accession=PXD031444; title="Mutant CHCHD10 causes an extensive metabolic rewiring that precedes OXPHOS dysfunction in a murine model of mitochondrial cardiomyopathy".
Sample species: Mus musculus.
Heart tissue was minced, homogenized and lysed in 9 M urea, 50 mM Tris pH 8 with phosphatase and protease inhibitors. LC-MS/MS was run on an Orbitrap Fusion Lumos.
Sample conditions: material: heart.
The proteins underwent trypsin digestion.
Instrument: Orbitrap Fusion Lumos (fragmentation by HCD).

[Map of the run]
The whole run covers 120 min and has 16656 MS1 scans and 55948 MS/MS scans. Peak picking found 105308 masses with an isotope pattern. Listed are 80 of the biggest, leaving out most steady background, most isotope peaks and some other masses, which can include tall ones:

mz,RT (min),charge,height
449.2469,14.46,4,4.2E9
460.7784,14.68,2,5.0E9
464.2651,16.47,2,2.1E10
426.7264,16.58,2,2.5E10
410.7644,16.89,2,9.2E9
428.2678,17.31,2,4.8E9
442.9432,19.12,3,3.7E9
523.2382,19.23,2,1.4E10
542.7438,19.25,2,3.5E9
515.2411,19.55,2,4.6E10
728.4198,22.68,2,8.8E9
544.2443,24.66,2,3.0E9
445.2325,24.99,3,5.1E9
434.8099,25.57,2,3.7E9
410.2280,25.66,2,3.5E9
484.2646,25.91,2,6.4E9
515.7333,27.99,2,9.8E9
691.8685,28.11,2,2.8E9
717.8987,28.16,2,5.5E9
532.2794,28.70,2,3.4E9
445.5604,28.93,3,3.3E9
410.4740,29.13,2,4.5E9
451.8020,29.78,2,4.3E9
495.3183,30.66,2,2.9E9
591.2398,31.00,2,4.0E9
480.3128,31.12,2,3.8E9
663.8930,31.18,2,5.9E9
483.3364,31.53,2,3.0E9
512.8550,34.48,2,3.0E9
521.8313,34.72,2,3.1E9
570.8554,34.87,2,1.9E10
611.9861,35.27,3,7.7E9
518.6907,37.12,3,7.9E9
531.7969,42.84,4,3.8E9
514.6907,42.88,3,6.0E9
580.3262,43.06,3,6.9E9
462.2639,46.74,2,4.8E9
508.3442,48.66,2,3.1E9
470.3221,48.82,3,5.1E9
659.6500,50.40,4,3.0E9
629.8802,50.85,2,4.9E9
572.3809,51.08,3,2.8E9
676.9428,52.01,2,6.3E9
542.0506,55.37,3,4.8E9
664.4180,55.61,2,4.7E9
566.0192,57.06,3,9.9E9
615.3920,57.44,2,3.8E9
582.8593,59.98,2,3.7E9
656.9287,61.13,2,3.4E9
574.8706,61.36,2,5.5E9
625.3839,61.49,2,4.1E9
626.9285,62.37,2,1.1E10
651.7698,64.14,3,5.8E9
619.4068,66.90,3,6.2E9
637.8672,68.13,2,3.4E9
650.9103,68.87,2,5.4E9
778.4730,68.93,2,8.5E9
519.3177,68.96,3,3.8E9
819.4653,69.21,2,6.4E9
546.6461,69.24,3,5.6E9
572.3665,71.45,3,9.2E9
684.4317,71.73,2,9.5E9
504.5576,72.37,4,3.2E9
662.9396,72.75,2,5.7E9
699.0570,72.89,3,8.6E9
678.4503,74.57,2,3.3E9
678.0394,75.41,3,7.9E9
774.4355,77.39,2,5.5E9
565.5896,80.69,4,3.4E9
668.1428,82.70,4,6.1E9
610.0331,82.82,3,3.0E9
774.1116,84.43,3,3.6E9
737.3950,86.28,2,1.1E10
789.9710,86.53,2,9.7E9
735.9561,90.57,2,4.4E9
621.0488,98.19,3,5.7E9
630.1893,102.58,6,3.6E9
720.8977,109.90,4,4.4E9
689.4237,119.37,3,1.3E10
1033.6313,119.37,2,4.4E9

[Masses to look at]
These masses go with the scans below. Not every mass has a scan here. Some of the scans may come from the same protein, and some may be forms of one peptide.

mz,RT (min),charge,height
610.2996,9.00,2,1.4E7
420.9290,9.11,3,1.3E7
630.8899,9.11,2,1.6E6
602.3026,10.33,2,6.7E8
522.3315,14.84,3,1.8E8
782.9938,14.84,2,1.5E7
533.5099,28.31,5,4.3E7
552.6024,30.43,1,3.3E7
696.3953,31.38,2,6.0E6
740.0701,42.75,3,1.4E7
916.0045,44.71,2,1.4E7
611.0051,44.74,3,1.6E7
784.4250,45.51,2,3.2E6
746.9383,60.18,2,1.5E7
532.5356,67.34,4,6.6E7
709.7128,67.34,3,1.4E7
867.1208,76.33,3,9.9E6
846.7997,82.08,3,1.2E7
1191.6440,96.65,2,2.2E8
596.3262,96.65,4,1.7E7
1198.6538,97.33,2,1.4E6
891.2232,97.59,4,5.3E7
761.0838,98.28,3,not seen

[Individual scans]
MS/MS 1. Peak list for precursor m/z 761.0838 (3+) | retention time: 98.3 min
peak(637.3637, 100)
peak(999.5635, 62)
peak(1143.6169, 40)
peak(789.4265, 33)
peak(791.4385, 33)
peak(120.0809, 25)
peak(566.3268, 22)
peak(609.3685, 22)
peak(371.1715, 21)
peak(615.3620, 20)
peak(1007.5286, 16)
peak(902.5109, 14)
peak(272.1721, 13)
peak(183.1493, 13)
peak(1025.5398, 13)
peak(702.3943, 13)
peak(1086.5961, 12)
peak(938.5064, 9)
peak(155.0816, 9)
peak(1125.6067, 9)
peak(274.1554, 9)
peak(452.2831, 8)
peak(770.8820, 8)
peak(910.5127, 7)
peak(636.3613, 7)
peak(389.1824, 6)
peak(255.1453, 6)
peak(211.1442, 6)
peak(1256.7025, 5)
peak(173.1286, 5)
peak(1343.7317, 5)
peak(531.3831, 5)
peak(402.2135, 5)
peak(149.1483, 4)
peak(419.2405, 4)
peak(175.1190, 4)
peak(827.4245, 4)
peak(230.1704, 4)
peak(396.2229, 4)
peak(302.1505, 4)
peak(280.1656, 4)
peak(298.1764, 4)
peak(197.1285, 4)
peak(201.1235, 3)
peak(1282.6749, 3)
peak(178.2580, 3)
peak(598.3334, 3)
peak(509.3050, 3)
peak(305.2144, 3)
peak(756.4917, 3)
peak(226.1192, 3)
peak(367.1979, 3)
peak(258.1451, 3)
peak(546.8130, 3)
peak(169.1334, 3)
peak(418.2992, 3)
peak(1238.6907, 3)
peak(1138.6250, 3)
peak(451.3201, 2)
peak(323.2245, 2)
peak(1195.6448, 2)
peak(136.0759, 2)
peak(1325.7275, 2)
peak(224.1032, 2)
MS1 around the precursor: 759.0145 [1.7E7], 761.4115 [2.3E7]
Rank 1: [TMTpro]-FGGAPGFSLGSPLSSPVFPR
ID confidence: confident
Labelled peaks: 175.1190 y1, 272.1721 y2, 419.2405 y3, 615.3620 y5, 702.3943 y6, 789.4265 y7, 902.5109 y8, 999.5635 y9, 1086.5961 y10, 1143.6169 y11, 1256.7025 y12, 1343.7317 y13, 452.2831 b1, 509.3050 b2, 566.3268 b3, 637.3637 b4, 791.4385 b6, 938.5064 b7, 1025.5398 b8, 1138.6250 b9, 1195.6448 b10, 1282.6749 b11, 255.1453 y2-NH3, 402.2135 y3-NH3, 598.3334 y5-NH3, 1125.6067 y11-H2O, 1238.6907 y12-H2O, 1325.7275 y13-H2O, 1007.5286 b8-H2O, 609.3685 a4, 910.5127 a7, 155.0816 internal PG, 169.1334 internal PV-CO, 173.1286 internal SL-CO, 183.1493 internal PL-CO, 197.1285 internal PV, 201.1235 internal SL, 211.1442 internal PL, 226.1192 internal GAP, 258.1451 internal SLG, 280.1656 internal SPL-H2O, 298.1764 internal SPL, 302.1505 internal PGF, 389.1824 internal PGFS, 120.0809 imm(F), 305.2144 intact tag

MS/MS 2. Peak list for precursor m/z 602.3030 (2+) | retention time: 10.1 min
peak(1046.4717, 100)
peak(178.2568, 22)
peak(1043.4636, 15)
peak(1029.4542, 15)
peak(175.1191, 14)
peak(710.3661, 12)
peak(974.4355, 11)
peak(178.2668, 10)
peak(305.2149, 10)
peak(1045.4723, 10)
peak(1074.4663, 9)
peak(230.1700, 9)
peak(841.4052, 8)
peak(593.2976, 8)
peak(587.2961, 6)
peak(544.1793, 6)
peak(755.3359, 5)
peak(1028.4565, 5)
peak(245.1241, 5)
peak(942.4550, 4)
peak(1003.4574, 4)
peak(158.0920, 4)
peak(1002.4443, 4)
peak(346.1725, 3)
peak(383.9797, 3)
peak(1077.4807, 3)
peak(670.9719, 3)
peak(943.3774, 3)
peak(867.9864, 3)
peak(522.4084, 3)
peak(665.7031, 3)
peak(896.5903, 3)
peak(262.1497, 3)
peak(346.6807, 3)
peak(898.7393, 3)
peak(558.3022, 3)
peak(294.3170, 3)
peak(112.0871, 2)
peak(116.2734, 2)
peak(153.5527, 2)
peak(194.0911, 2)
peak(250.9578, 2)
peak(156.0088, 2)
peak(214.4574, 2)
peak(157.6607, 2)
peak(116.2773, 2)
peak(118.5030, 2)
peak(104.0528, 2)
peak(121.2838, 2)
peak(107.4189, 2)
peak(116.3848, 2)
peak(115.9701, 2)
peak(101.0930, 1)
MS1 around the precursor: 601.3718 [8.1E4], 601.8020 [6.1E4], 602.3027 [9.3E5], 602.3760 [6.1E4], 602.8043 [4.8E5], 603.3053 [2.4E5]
Rank 1: [TMTpro]-GSSSSMTSR
ID confidence: confident
Labelled peaks: 175.1191 y1, 262.1497 y2, 755.3359 y7, 710.3661 b5, 841.4052 b6, 942.4550 b7, 158.0920 y1-NH3, 245.1241 y2-NH3, 346.1725 y3-NH3, 593.2976 precursor-H2O^2, 104.0528 imm(M), 112.0871 imm(R-NH3), 305.2149 intact tag

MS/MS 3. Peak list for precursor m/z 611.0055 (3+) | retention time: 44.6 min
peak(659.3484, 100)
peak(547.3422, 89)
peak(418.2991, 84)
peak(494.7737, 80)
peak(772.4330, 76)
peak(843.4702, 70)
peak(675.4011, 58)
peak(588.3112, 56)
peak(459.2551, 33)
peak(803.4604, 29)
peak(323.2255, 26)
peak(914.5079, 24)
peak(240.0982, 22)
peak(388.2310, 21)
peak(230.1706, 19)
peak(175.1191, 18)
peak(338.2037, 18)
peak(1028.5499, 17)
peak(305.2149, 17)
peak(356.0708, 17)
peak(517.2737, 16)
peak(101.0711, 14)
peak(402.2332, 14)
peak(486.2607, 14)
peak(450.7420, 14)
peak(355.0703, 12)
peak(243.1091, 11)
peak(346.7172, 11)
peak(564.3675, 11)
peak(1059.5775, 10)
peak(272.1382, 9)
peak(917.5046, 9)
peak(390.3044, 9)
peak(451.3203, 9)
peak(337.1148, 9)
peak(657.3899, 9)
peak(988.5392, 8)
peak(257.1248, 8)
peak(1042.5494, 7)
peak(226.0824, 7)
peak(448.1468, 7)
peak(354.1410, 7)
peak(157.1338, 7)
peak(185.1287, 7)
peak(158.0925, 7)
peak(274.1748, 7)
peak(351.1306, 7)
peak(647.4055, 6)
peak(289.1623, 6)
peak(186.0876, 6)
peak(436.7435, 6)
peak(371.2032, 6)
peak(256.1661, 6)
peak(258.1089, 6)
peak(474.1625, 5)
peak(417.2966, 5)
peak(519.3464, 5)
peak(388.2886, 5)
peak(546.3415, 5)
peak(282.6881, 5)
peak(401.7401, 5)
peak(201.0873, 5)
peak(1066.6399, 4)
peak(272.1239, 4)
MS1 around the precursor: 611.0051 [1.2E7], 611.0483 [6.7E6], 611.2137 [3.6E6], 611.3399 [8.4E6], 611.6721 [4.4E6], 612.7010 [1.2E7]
Rank 1: [TMTpro]-LEQQNAALAAEVNR
ID confidence: confident
Labelled peaks: 175.1191 y1, 289.1623 y2, 388.2310 y3, 517.2737 y4, 588.3112 y5, 659.3484 y6, 772.4330 y7, 843.4702 y8, 914.5079 y9, 1028.5499 y10, 418.2991 b1, 547.3422 b2, 675.4011 b3, 803.4604 b4, 917.5046 b5, 988.5392 b6, 1059.5775 b7, 158.0925 y1-NH3, 272.1382 y2-NH3, 371.2032 y3-NH3, 657.3899 b3-H2O, 1042.5494 b7-NH3, 390.3044 a1, 519.3464 a2, 647.4055 a3, 157.1338 internal AL-CO, 185.1287 internal AL, 186.0876 internal NA, 201.0873 internal AE, 240.0982 internal EQ-H2O, 243.1091 internal QN, 256.1661 internal AAL, 257.1248 internal QQ, 258.1089 internal EQ, 272.1239 internal AAE, 101.0711 imm(Q), 305.2149 intact tag

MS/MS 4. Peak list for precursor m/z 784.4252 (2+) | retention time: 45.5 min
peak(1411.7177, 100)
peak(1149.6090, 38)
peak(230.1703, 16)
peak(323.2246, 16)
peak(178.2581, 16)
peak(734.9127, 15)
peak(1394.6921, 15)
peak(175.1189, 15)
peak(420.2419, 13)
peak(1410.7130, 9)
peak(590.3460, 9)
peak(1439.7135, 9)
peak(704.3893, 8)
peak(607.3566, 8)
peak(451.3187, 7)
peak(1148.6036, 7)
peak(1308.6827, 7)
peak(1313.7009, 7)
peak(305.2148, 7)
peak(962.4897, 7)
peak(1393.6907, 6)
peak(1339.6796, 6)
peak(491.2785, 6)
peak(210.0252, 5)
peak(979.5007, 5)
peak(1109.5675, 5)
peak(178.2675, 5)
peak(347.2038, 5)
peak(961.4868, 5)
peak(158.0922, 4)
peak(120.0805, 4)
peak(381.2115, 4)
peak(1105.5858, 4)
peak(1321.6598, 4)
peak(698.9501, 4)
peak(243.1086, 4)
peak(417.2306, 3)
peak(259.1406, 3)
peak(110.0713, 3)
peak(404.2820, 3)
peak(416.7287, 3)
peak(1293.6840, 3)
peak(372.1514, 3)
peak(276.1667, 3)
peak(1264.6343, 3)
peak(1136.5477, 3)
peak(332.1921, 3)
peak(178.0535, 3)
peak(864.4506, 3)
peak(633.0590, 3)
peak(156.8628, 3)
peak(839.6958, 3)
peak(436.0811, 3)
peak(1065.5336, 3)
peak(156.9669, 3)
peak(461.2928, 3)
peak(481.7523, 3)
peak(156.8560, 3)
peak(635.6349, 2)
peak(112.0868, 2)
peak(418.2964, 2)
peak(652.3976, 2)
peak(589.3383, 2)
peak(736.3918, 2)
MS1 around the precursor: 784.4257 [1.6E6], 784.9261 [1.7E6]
Rank 1: [TMTpro]-DAVNQEFLATR
ID confidence: confident
Labelled peaks: 175.1189 y1, 276.1667 y2, 347.2038 y3, 607.3566 y5, 736.3918 y6, 864.4506 y7, 1148.6036 y10, 420.2419 b1, 491.2785 b2, 590.3460 b3, 704.3893 b4, 961.4868 b6, 158.0922 y1-NH3, 259.1406 y2-NH3, 372.1514 internal NQE, 112.0868 imm(R-NH3), 120.0805 imm(F), 305.2148 intact tag

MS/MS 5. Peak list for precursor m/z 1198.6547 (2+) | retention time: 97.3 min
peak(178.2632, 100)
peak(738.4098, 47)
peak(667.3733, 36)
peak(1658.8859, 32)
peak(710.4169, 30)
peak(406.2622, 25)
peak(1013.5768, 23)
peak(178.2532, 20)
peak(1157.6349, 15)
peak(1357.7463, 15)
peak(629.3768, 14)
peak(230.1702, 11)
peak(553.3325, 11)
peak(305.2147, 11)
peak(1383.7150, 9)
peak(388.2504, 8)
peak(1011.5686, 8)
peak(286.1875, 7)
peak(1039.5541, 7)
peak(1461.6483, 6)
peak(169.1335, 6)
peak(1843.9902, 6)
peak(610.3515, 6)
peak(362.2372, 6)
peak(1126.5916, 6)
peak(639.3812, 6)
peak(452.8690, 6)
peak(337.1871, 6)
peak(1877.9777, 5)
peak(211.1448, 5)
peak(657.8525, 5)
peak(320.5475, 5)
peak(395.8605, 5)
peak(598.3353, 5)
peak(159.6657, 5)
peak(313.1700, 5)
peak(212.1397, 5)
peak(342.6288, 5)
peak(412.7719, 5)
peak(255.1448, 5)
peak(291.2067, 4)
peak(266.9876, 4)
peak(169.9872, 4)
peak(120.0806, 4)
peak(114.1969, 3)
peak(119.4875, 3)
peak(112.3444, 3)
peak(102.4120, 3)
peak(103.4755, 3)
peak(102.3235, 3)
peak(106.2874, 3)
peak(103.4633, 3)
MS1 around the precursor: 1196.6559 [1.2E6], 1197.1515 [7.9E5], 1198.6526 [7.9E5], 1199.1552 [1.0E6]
Rank 1: [TMTpro]-TFGGAPGFSLGSPLSSPVFPR[Methyl]
ID confidence: probable
Labelled peaks: 286.1875 y2, 629.3768 y5, 1013.5768 y9, 1157.6349 y11, 1357.7463 y13, 1658.8859 y16, 406.2622 b1, 553.3325 b2, 610.3515 b3, 667.3733 b4, 738.4098 b5, 1039.5541 b8, 1126.5916 b9, 1383.7150 b12, 639.3812 a4, 710.4169 a5, 211.1448 internal PL, 120.0806 imm(F), 305.2147 intact tag

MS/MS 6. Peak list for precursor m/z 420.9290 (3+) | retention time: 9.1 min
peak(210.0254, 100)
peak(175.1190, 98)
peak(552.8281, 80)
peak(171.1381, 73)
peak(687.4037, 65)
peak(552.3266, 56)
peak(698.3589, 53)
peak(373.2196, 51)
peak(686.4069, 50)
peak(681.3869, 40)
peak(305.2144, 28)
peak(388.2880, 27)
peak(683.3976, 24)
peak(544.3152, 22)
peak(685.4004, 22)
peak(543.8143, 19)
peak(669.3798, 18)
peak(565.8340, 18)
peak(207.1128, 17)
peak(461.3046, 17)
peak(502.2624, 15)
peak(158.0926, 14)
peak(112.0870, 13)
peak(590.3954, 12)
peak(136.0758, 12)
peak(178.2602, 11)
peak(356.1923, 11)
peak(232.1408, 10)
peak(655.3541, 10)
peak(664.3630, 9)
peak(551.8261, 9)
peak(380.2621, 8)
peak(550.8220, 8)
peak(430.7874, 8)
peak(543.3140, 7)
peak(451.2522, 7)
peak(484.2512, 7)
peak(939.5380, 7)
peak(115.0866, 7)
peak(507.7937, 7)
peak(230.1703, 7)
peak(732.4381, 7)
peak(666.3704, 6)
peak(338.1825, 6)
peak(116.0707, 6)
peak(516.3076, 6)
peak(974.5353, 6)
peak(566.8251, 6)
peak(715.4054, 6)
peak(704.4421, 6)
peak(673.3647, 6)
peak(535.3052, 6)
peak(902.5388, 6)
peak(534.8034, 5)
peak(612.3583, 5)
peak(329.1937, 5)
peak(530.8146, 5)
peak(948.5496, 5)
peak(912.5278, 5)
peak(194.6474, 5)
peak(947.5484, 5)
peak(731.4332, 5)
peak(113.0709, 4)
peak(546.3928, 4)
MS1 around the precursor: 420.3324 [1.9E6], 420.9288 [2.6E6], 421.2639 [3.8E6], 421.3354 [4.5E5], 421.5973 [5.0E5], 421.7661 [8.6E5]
Rank 1: LK[TMTpro]GREPTR
ID confidence: confident
Labelled peaks: 175.1190 y1, 373.2196 y3, 502.2624 y4, 546.3928 b2, 380.2621 b4^2, 158.0926 y1-NH3, 356.1923 y3-NH3, 484.2512 y4-H2O, 698.3589 y6-NH3, 565.8340 y7-NH3^2, 112.0870 imm(R-NH3), 305.2144 intact tag

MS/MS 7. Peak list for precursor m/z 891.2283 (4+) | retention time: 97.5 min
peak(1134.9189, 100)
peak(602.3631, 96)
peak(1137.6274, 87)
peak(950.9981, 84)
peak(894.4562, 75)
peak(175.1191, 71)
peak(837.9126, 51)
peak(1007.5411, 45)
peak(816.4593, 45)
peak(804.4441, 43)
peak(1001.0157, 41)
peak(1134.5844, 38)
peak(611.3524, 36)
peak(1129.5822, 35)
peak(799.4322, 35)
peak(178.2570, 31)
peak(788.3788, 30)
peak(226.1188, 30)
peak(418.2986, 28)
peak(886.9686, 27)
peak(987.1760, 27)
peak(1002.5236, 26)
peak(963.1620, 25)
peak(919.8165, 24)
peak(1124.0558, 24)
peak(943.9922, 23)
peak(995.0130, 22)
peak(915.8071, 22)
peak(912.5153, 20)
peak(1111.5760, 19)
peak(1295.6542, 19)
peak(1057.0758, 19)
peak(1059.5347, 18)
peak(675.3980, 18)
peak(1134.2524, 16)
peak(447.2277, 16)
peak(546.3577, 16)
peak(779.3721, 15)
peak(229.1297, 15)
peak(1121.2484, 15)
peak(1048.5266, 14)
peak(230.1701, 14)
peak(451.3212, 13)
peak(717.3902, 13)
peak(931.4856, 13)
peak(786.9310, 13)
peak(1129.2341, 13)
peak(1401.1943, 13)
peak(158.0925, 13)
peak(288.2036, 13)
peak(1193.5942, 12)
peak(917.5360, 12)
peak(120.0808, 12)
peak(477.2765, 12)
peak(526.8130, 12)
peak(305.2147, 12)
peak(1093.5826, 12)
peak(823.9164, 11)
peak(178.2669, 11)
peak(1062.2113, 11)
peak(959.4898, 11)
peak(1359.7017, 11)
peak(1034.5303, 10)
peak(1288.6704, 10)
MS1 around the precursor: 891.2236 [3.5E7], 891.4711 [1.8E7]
Rank 1: [TMTpro]-LQEEIQLREEAENNLAAFRADVDAATLAR picked at isotope +1
ID confidence: confident
Labelled peaks: 175.1191 y1, 602.3631 y6, 717.3902 y7, 816.4593 y8, 931.4856 y9, 1002.5236 y10, 959.4898 y18^2, 995.0130 y19^2, 1059.5347 y20^2, 1124.0558 y21^2, 919.8165 y25^3, 1048.5266 y28^3, 418.2986 b1, 546.3577 b2, 675.3980 b3, 804.4441 b4, 917.5360 b5, 786.9310 b10^2, 886.9686 b12^2, 943.9922 b13^2, 1001.0157 b14^2, 915.8071 b21^3, 987.1760 b23^3, 1034.5303 b25^3, 1129.5822 b28^3, 158.0925 y1-NH3, 229.1297 y2-NH3, 799.4322 y8-NH3, 1288.6704 y12-NH3, 1359.7017 y13-NH3, 120.0808 imm(F), 305.2147 intact tag

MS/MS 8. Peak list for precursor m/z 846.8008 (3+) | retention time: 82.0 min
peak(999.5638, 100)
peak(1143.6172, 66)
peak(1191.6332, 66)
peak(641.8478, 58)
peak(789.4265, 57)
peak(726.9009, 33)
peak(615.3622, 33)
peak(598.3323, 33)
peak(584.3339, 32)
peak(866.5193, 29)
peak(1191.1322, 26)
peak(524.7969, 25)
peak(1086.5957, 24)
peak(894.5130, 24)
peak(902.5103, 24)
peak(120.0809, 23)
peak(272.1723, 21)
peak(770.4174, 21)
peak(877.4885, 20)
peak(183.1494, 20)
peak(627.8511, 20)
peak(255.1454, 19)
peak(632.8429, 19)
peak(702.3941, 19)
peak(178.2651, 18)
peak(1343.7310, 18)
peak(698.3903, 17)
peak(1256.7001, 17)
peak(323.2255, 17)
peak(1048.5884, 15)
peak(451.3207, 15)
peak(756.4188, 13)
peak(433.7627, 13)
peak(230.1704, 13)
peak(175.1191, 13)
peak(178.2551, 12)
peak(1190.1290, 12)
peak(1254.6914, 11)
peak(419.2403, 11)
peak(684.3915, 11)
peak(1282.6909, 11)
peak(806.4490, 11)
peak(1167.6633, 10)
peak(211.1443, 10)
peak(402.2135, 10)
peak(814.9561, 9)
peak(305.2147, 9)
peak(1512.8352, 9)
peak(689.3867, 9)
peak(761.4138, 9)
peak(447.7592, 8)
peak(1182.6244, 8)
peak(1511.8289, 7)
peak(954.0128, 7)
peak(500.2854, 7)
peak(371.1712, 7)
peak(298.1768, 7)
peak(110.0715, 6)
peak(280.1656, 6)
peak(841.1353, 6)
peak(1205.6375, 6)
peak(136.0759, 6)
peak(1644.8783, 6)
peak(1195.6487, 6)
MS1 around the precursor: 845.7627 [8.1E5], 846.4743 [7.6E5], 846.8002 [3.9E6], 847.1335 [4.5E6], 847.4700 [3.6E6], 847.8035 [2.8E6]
Against scan 1, this peptide measures about 257.15 Da heavier. Shared peaks include that scan's y6, y7, y8, y9, y10, y11, y12 and y13. Shifted by that mass: scan 1's b4 to 894.5130 (b6 here), b6 to 1048.5884 (b8 here), b7 to 1195.6487 (b9 here), b8 to 1282.6909 (b10 here).
Rank 1: [TMTpro]-RTFGGAPGFSLGSPLSSPVFPR
ID confidence: confident
Labelled peaks: 175.1191 y1, 272.1723 y2, 419.2403 y3, 615.3622 y5, 702.3941 y6, 789.4265 y7, 902.5103 y8, 999.5638 y9, 500.2854 y9^2, 1086.5957 y10, 1143.6172 y11, 1256.7001 y12, 1343.7310 y13, 1644.8783 y16, 894.5130 b6, 447.7592 b6^2, 1048.5884 b8, 524.7969 b8^2, 1195.6487 b9, 598.3323 b9^2, 1282.6909 b10, 641.8478 b10^2, 698.3903 b11^2, 726.9009 b12^2, 770.4174 b13^2, 255.1454 y2-NH3, 402.2135 y3-NH3, 806.4490 b5-NH3, 877.4885 b6-NH3, 632.8429 b10-H2O^2, 689.3867 b11-H2O^2, 761.4138 b13-H2O^2, 954.0128 b17-NH3^2, 866.5193 a6, 1167.6633 a9, 1254.6914 a10, 183.1494 internal PL-CO, 211.1443 internal PL, 280.1656 internal SPL-H2O, 298.1768 internal SPL, 120.0809 imm(F), 305.2147 intact tag

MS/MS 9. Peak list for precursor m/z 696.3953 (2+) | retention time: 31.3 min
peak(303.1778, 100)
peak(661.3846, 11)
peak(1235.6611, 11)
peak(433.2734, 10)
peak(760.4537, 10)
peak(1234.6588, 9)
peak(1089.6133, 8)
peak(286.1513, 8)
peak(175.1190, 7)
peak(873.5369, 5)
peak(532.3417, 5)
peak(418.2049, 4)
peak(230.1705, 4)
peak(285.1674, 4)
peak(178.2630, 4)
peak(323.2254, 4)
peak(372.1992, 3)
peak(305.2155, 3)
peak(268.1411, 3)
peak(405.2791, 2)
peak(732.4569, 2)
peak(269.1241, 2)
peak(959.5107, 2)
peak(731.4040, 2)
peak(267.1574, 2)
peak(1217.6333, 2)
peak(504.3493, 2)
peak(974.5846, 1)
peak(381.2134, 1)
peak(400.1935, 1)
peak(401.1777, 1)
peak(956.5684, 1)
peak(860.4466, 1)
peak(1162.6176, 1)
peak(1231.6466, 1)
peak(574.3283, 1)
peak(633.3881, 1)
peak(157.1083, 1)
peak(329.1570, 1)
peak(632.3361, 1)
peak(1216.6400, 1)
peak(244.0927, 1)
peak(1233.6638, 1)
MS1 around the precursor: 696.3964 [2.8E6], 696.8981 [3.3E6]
Rank 1: [TMTpro]-QVEVLTN[Deamidated]QR
ID confidence: confident
Labelled peaks: 175.1190 y1, 303.1778 y2, 418.2049 y3, 632.3361 y5, 731.4040 y6, 860.4466 y7, 959.5107 y8, 433.2734 b1, 532.3417 b2, 661.3846 b3, 760.4537 b4, 873.5369 b5, 974.5846 b6, 1089.6133 b7, 157.1083 y1-H2O, 285.1674 y2-H2O, 286.1513 y2-NH3, 400.1935 y3-H2O, 401.1777 y3-NH3, 956.5684 b6-H2O, 405.2791 a1, 504.3493 a2, 633.3881 a3, 732.4569 a4, 244.0927 internal N[Deamidated]Q, 305.2155 intact tag

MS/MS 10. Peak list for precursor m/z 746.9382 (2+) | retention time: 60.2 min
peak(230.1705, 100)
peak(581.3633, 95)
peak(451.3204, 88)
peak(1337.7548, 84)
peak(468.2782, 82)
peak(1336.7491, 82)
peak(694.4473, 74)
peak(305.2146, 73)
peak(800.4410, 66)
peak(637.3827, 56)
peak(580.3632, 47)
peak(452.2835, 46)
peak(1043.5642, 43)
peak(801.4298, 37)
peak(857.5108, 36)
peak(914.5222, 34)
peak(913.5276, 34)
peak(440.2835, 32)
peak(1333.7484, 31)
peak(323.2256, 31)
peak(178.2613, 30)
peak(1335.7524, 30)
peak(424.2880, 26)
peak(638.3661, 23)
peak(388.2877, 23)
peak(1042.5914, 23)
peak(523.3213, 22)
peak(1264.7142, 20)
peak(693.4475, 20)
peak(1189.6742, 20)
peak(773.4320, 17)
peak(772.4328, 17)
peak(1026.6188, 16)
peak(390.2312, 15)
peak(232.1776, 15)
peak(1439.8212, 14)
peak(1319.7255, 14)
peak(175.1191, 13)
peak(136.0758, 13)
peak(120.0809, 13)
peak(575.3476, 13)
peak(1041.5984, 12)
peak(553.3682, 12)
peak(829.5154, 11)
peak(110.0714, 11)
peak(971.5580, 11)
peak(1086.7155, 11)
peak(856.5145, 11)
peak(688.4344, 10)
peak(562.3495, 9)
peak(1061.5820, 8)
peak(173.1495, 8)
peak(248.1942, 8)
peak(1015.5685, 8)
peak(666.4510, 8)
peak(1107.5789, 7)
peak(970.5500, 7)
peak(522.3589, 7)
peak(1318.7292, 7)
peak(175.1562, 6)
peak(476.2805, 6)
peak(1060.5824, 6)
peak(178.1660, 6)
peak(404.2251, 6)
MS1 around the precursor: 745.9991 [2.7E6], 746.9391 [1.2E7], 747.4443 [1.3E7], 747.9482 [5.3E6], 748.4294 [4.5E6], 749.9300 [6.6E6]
Rank 1: [TMTpro]-FANYIEK[TMTpro]
ID confidence: confident
Labelled peaks: 451.3204 y1, 580.3632 y2, 693.4475 y3, 856.5145 y4, 970.5500 y5, 1041.5984 y6, 452.2835 b1, 523.3213 b2, 562.3495 y2-H2O, 424.2880 a1, 120.0809 imm(F), 136.0758 imm(Y), 305.2146 intact tag

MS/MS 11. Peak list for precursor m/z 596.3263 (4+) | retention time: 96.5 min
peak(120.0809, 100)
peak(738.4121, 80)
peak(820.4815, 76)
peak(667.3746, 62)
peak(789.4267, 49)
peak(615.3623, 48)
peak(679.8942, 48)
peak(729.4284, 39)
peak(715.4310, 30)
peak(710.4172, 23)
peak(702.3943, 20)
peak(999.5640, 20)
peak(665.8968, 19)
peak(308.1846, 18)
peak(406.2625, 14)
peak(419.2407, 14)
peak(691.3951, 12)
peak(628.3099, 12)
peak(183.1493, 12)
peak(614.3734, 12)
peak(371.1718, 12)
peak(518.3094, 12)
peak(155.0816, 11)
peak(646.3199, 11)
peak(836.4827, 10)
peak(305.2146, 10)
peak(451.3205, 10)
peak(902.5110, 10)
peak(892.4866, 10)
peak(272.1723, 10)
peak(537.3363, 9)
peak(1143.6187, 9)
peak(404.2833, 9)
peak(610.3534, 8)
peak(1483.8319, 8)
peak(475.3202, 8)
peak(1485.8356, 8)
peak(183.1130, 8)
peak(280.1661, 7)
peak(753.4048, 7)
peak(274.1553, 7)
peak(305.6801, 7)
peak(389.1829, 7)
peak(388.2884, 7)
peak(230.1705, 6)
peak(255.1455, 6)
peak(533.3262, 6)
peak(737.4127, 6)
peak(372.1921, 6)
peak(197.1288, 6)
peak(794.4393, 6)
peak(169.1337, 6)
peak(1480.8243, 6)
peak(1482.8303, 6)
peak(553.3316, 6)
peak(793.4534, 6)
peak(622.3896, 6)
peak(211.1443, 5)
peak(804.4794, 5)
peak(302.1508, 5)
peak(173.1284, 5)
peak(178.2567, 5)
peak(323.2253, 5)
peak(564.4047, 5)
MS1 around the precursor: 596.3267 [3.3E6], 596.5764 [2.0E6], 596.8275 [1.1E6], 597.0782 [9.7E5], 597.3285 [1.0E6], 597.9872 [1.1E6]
Against scan 5, the neutral mass is about 14.02 Da lighter. Shared peaks include that scan's b1, b2, b3, b4 and b5. Moved by the same mass: scan 5's y2 to 272.1723, y5 to 615.3623, y9 to 999.5640, y11 to 1143.6187.
Rank 1: [TMTpro]-TFGGAPGFSLGSPLSSPVFPR
ID confidence: confident
Labelled peaks: 272.1723 y2, 419.2407 y3, 518.3094 y4, 615.3623 y5, 308.1846 y5^2, 702.3943 y6, 789.4267 y7, 902.5110 y8, 999.5640 y9, 1143.6187 y11, 406.2625 b1, 553.3316 b2, 610.3534 b3, 667.3746 b4, 738.4121 b5, 892.4866 b7, 255.1455 y2-NH3, 710.4172 a5, 155.0816 internal PG, 169.1337 internal PV-CO, 183.1493 internal PL-CO, 197.1288 internal PV, 211.1443 internal PL, 302.1508 internal PGF, 389.1829 internal PGFS, 120.0809 imm(F), 305.2146 intact tag

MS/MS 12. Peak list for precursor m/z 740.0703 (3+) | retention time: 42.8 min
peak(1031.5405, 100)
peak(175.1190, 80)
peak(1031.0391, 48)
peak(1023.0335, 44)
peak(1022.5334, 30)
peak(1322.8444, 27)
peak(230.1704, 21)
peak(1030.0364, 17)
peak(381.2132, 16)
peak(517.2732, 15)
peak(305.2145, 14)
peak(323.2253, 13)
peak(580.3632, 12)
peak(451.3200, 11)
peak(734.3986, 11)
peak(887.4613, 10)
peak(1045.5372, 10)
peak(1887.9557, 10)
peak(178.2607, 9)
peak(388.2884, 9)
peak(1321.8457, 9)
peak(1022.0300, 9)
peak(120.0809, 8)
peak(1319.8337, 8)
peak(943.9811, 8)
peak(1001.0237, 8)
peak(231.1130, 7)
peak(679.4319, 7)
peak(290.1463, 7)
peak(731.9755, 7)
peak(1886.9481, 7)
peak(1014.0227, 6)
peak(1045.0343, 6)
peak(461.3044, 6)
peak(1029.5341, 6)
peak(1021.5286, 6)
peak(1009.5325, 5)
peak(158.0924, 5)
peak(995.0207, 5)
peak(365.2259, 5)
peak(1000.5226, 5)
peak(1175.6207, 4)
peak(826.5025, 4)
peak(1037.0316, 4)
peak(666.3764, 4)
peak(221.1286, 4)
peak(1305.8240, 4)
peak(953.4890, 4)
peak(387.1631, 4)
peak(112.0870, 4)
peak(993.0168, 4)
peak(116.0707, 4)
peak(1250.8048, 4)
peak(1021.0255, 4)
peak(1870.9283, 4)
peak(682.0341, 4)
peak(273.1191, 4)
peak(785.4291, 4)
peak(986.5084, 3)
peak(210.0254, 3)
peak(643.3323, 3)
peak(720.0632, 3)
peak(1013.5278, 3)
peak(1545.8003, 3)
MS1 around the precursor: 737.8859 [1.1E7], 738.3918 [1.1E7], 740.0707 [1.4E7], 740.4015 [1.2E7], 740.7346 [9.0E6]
Rank 1: [TMTpro]-TNEK[TMTpro]VELQELNDR and a sodium ion in place of a proton (+21.982 Da), position not fixed by the fragments
ID confidence: possible
Labelled peaks: 175.1190 y1, 290.1463 y2, 517.2732 y4, 887.4613 y7, 666.3764 b6^2, 158.0924 y1-NH3, 273.1191 y2-NH3, 387.1631 y3-NH3, 643.3323 a3, 734.3986 precursor-NH3^3, 112.0870 imm(R-NH3), 305.2145 intact tag

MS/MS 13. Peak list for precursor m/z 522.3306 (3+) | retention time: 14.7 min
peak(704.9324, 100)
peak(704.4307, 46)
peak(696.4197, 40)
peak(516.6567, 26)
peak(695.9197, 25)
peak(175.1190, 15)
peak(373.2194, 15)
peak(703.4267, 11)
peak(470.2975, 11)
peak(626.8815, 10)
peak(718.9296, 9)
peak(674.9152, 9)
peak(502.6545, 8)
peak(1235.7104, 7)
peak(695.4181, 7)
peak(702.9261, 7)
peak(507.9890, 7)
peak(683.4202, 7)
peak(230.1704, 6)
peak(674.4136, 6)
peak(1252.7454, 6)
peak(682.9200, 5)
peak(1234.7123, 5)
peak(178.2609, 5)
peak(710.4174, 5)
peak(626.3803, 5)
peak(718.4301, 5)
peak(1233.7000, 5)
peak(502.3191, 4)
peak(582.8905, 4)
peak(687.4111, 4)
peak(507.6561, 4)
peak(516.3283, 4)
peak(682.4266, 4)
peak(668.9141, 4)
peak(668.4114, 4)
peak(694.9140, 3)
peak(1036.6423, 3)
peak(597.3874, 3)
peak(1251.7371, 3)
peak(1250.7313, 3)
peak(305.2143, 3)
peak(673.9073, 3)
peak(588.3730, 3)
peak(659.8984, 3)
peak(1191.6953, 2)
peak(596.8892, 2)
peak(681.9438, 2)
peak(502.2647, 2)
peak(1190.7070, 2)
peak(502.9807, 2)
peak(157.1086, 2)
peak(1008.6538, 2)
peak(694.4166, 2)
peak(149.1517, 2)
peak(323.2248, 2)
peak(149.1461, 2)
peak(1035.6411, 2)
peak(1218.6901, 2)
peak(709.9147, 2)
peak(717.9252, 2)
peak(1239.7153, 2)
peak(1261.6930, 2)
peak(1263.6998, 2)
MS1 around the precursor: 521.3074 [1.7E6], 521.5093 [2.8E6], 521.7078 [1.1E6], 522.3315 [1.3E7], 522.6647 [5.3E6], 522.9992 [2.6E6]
Compared with scan 6, this peptide measures about 304.20 Da heavier. Shared peaks include scan 6's y1, y3 and y4.
Rank 1: [TMTpro]-LK[TMTpro]GREPTR
ID confidence: probable
Labelled peaks: 175.1190 y1, 373.2194 y3, 502.2647 y4, 596.8892 b5^2, 157.1086 y1-H2O, 588.3730 b5-NH3^2, 687.4111 b7-NH3^2, 516.3283 precursor-H2O^3, 516.6567 precursor-NH3^3, 305.2143 intact tag, 597.3874 b5^2+i

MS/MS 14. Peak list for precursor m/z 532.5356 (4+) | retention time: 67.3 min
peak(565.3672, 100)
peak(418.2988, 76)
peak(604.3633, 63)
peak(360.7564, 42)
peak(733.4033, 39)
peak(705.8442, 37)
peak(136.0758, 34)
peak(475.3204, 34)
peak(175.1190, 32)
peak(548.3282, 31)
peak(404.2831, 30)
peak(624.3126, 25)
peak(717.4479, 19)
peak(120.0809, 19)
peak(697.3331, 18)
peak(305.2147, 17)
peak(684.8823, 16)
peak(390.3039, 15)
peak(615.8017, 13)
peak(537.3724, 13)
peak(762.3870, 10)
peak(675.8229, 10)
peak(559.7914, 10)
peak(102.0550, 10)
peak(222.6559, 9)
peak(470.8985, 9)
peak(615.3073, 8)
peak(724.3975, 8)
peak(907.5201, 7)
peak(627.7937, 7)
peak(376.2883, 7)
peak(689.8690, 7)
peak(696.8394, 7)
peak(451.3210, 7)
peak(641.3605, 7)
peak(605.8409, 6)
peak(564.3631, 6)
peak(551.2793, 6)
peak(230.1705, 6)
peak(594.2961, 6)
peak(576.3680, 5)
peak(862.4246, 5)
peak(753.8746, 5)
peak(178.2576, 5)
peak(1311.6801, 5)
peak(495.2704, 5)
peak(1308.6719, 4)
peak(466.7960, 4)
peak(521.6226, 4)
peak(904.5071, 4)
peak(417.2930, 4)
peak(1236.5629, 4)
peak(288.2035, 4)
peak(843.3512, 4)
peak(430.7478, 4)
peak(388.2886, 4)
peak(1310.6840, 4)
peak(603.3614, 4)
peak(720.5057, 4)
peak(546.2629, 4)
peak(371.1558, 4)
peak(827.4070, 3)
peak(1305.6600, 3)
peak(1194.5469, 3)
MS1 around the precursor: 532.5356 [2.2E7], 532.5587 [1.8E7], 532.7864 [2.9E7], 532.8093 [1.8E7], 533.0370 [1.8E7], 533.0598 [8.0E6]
Rank 1: [TMTpro]-VAELYEEEMRELRR
ID confidence: confident
Labelled peaks: 175.1190 y1, 222.6559 y3^2, 430.7478 y6^2, 495.2704 y7^2, 559.7914 y8^2, 624.3126 y9^2, 705.8442 y10^2, 470.8985 y10^3, 762.3870 y11^2, 862.4246 y13^2, 404.2831 b1, 475.3204 b2, 604.3633 b3, 717.4479 b4, 551.2793 y8-NH3^2, 615.3073 y9-H2O^2, 615.8017 y9-NH3^2, 696.8394 y10-H2O^2, 697.3331 y10-NH3^2, 753.8746 y11-NH3^2, 376.2883 a1, 576.3680 a3, 102.0550 imm(E), 136.0758 imm(Y), 305.2147 intact tag

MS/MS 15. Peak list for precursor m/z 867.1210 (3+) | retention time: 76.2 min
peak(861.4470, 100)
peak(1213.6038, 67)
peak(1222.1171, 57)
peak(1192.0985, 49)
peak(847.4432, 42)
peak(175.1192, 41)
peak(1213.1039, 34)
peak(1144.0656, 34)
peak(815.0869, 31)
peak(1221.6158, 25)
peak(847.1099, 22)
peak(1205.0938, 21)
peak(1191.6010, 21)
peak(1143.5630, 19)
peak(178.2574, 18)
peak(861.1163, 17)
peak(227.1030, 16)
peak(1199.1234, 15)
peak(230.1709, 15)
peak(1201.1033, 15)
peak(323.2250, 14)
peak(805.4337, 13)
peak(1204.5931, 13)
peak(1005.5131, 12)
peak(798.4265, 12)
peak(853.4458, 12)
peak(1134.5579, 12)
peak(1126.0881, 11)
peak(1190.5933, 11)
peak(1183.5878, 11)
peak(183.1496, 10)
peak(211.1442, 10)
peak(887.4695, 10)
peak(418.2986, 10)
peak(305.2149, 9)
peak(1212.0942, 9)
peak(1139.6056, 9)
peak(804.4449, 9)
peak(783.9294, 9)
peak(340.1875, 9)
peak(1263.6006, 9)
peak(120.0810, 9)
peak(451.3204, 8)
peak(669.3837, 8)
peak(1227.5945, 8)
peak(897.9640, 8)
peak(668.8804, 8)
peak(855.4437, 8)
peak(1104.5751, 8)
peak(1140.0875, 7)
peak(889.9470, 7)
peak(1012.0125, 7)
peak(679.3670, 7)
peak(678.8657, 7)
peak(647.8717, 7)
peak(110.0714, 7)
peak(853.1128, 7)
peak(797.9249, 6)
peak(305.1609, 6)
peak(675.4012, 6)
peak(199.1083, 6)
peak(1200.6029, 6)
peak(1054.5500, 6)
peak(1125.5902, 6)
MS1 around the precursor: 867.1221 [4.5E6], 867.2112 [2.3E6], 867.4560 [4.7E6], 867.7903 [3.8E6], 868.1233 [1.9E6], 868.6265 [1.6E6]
Rank 1: [TMTpro]-LQEEIQLREEAENNLAAFR plus a sodium ion in place of a proton (+21.982 Da), site not determined
ID confidence: probable
Labelled peaks: 175.1192 y1, 805.4337 y7, 1005.5131 y9, 1134.5579 y10, 1263.6006 y11, 887.4695 y15^2, 418.2986 b1, 675.4012 b3, 668.8804 b8^2, 797.9249 b10^2, 897.9640 b12^2, 1012.0125 b14^2, 305.1609 y2-NH3, 861.1163 precursor-H2O^3, 861.4470 precursor-NH3^3, 120.0810 imm(F), 305.2149 intact tag, 669.3837 b8^2+i, 798.4265 b10^2+i

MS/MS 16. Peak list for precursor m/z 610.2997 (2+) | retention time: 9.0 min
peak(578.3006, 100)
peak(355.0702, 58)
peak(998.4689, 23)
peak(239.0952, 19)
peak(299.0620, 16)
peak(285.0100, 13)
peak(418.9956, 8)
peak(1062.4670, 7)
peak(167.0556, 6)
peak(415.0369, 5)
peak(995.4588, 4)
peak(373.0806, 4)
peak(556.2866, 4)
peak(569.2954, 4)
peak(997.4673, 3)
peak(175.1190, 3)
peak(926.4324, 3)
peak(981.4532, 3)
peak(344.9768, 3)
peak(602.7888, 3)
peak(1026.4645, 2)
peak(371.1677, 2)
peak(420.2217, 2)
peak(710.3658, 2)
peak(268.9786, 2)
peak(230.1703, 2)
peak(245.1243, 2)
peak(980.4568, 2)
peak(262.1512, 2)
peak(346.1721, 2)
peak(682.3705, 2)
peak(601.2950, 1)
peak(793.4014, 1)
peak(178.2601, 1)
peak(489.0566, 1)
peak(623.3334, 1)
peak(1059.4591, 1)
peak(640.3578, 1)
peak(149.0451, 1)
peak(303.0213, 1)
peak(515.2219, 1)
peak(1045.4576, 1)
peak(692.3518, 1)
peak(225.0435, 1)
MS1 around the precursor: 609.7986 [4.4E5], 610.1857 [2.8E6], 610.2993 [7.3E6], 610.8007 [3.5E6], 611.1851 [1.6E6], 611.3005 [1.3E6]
Relative to scan 2, this peptide measures about 15.99 Da heavier. Recurring here: that scan's b5, y1 and y2.
Rank 1: [TMTpro]-GSSSSM[Oxidation]TSR
ID confidence: probable
Labelled peaks: 175.1190 y1, 262.1512 y2, 623.3334 b4, 710.3658 b5, 245.1243 y2-NH3, 346.1721 y3-NH3, 692.3518 b5-H2O, 793.4014 b6-CH4SO, 682.3705 a5, 578.3006 precursor-CH4SO^2, 601.2950 precursor-H2O^2

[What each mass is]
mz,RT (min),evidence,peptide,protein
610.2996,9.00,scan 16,[TMTpro]-GSSSSM[Oxidation]TSR,Des
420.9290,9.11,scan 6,LK[TMTpro]GREPTR,Des
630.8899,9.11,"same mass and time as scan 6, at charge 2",LK[TMTpro]GREPTR,Des
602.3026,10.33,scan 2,[TMTpro]-GSSSSMTSR,Des
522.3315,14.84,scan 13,[TMTpro]-LK[TMTpro]GREPTR,Des
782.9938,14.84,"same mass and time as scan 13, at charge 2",[TMTpro]-LK[TMTpro]GREPTR,Des
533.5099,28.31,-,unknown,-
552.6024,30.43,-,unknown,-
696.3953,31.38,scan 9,[TMTpro]-QVEVLTN[Deamidated]QR,Des
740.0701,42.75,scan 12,"[TMTpro]-TNEK[TMTpro]VELQELNDR, carrying a sodium ion in place of a proton (+21.982 Da) at an undetermined site (only a guess)","Des (or a close relative), if the peptide is right"
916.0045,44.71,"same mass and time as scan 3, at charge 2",[TMTpro]-LEQQNAALAAEVNR,Des
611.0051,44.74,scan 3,[TMTpro]-LEQQNAALAAEVNR,Des
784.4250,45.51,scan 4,[TMTpro]-DAVNQEFLATR,Des
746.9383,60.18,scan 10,[TMTpro]-FANYIEK[TMTpro],Des
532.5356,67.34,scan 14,[TMTpro]-VAELYEEEMRELRR,Des
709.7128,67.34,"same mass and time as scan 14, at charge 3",[TMTpro]-VAELYEEEMRELRR,Des
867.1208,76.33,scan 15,[TMTpro]-LQEEIQLREEAENNLAAFR + a sodium ion in place of a proton (+21.982 Da) (site open),Des
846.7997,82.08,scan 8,[TMTpro]-RTFGGAPGFSLGSPLSSPVFPR,Des
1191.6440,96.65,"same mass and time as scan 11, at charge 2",[TMTpro]-TFGGAPGFSLGSPLSSPVFPR,Des
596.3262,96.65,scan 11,[TMTpro]-TFGGAPGFSLGSPLSSPVFPR,Des
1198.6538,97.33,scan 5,[TMTpro]-TFGGAPGFSLGSPLSSPVFPR[Methyl],Des
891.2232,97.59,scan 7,[TMTpro]-LQEEIQLREEAENNLAAFRADVDAATLAR picked at isotope +1,Des
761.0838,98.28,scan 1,[TMTpro]-FGGAPGFSLGSPLSSPVFPR,Des

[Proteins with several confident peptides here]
- Scans 1, 2, 3, 4, 5, 6, 7, 8, 9, 10, 11, 13, 14, 15 and 16: 12 peptides of Desmin (Des, P31001). These scans cover residues 16-37, 44-52, 94-104, 118-124, 128-172 and 193-221 of its 469 residues. Scan 12 may belong here too.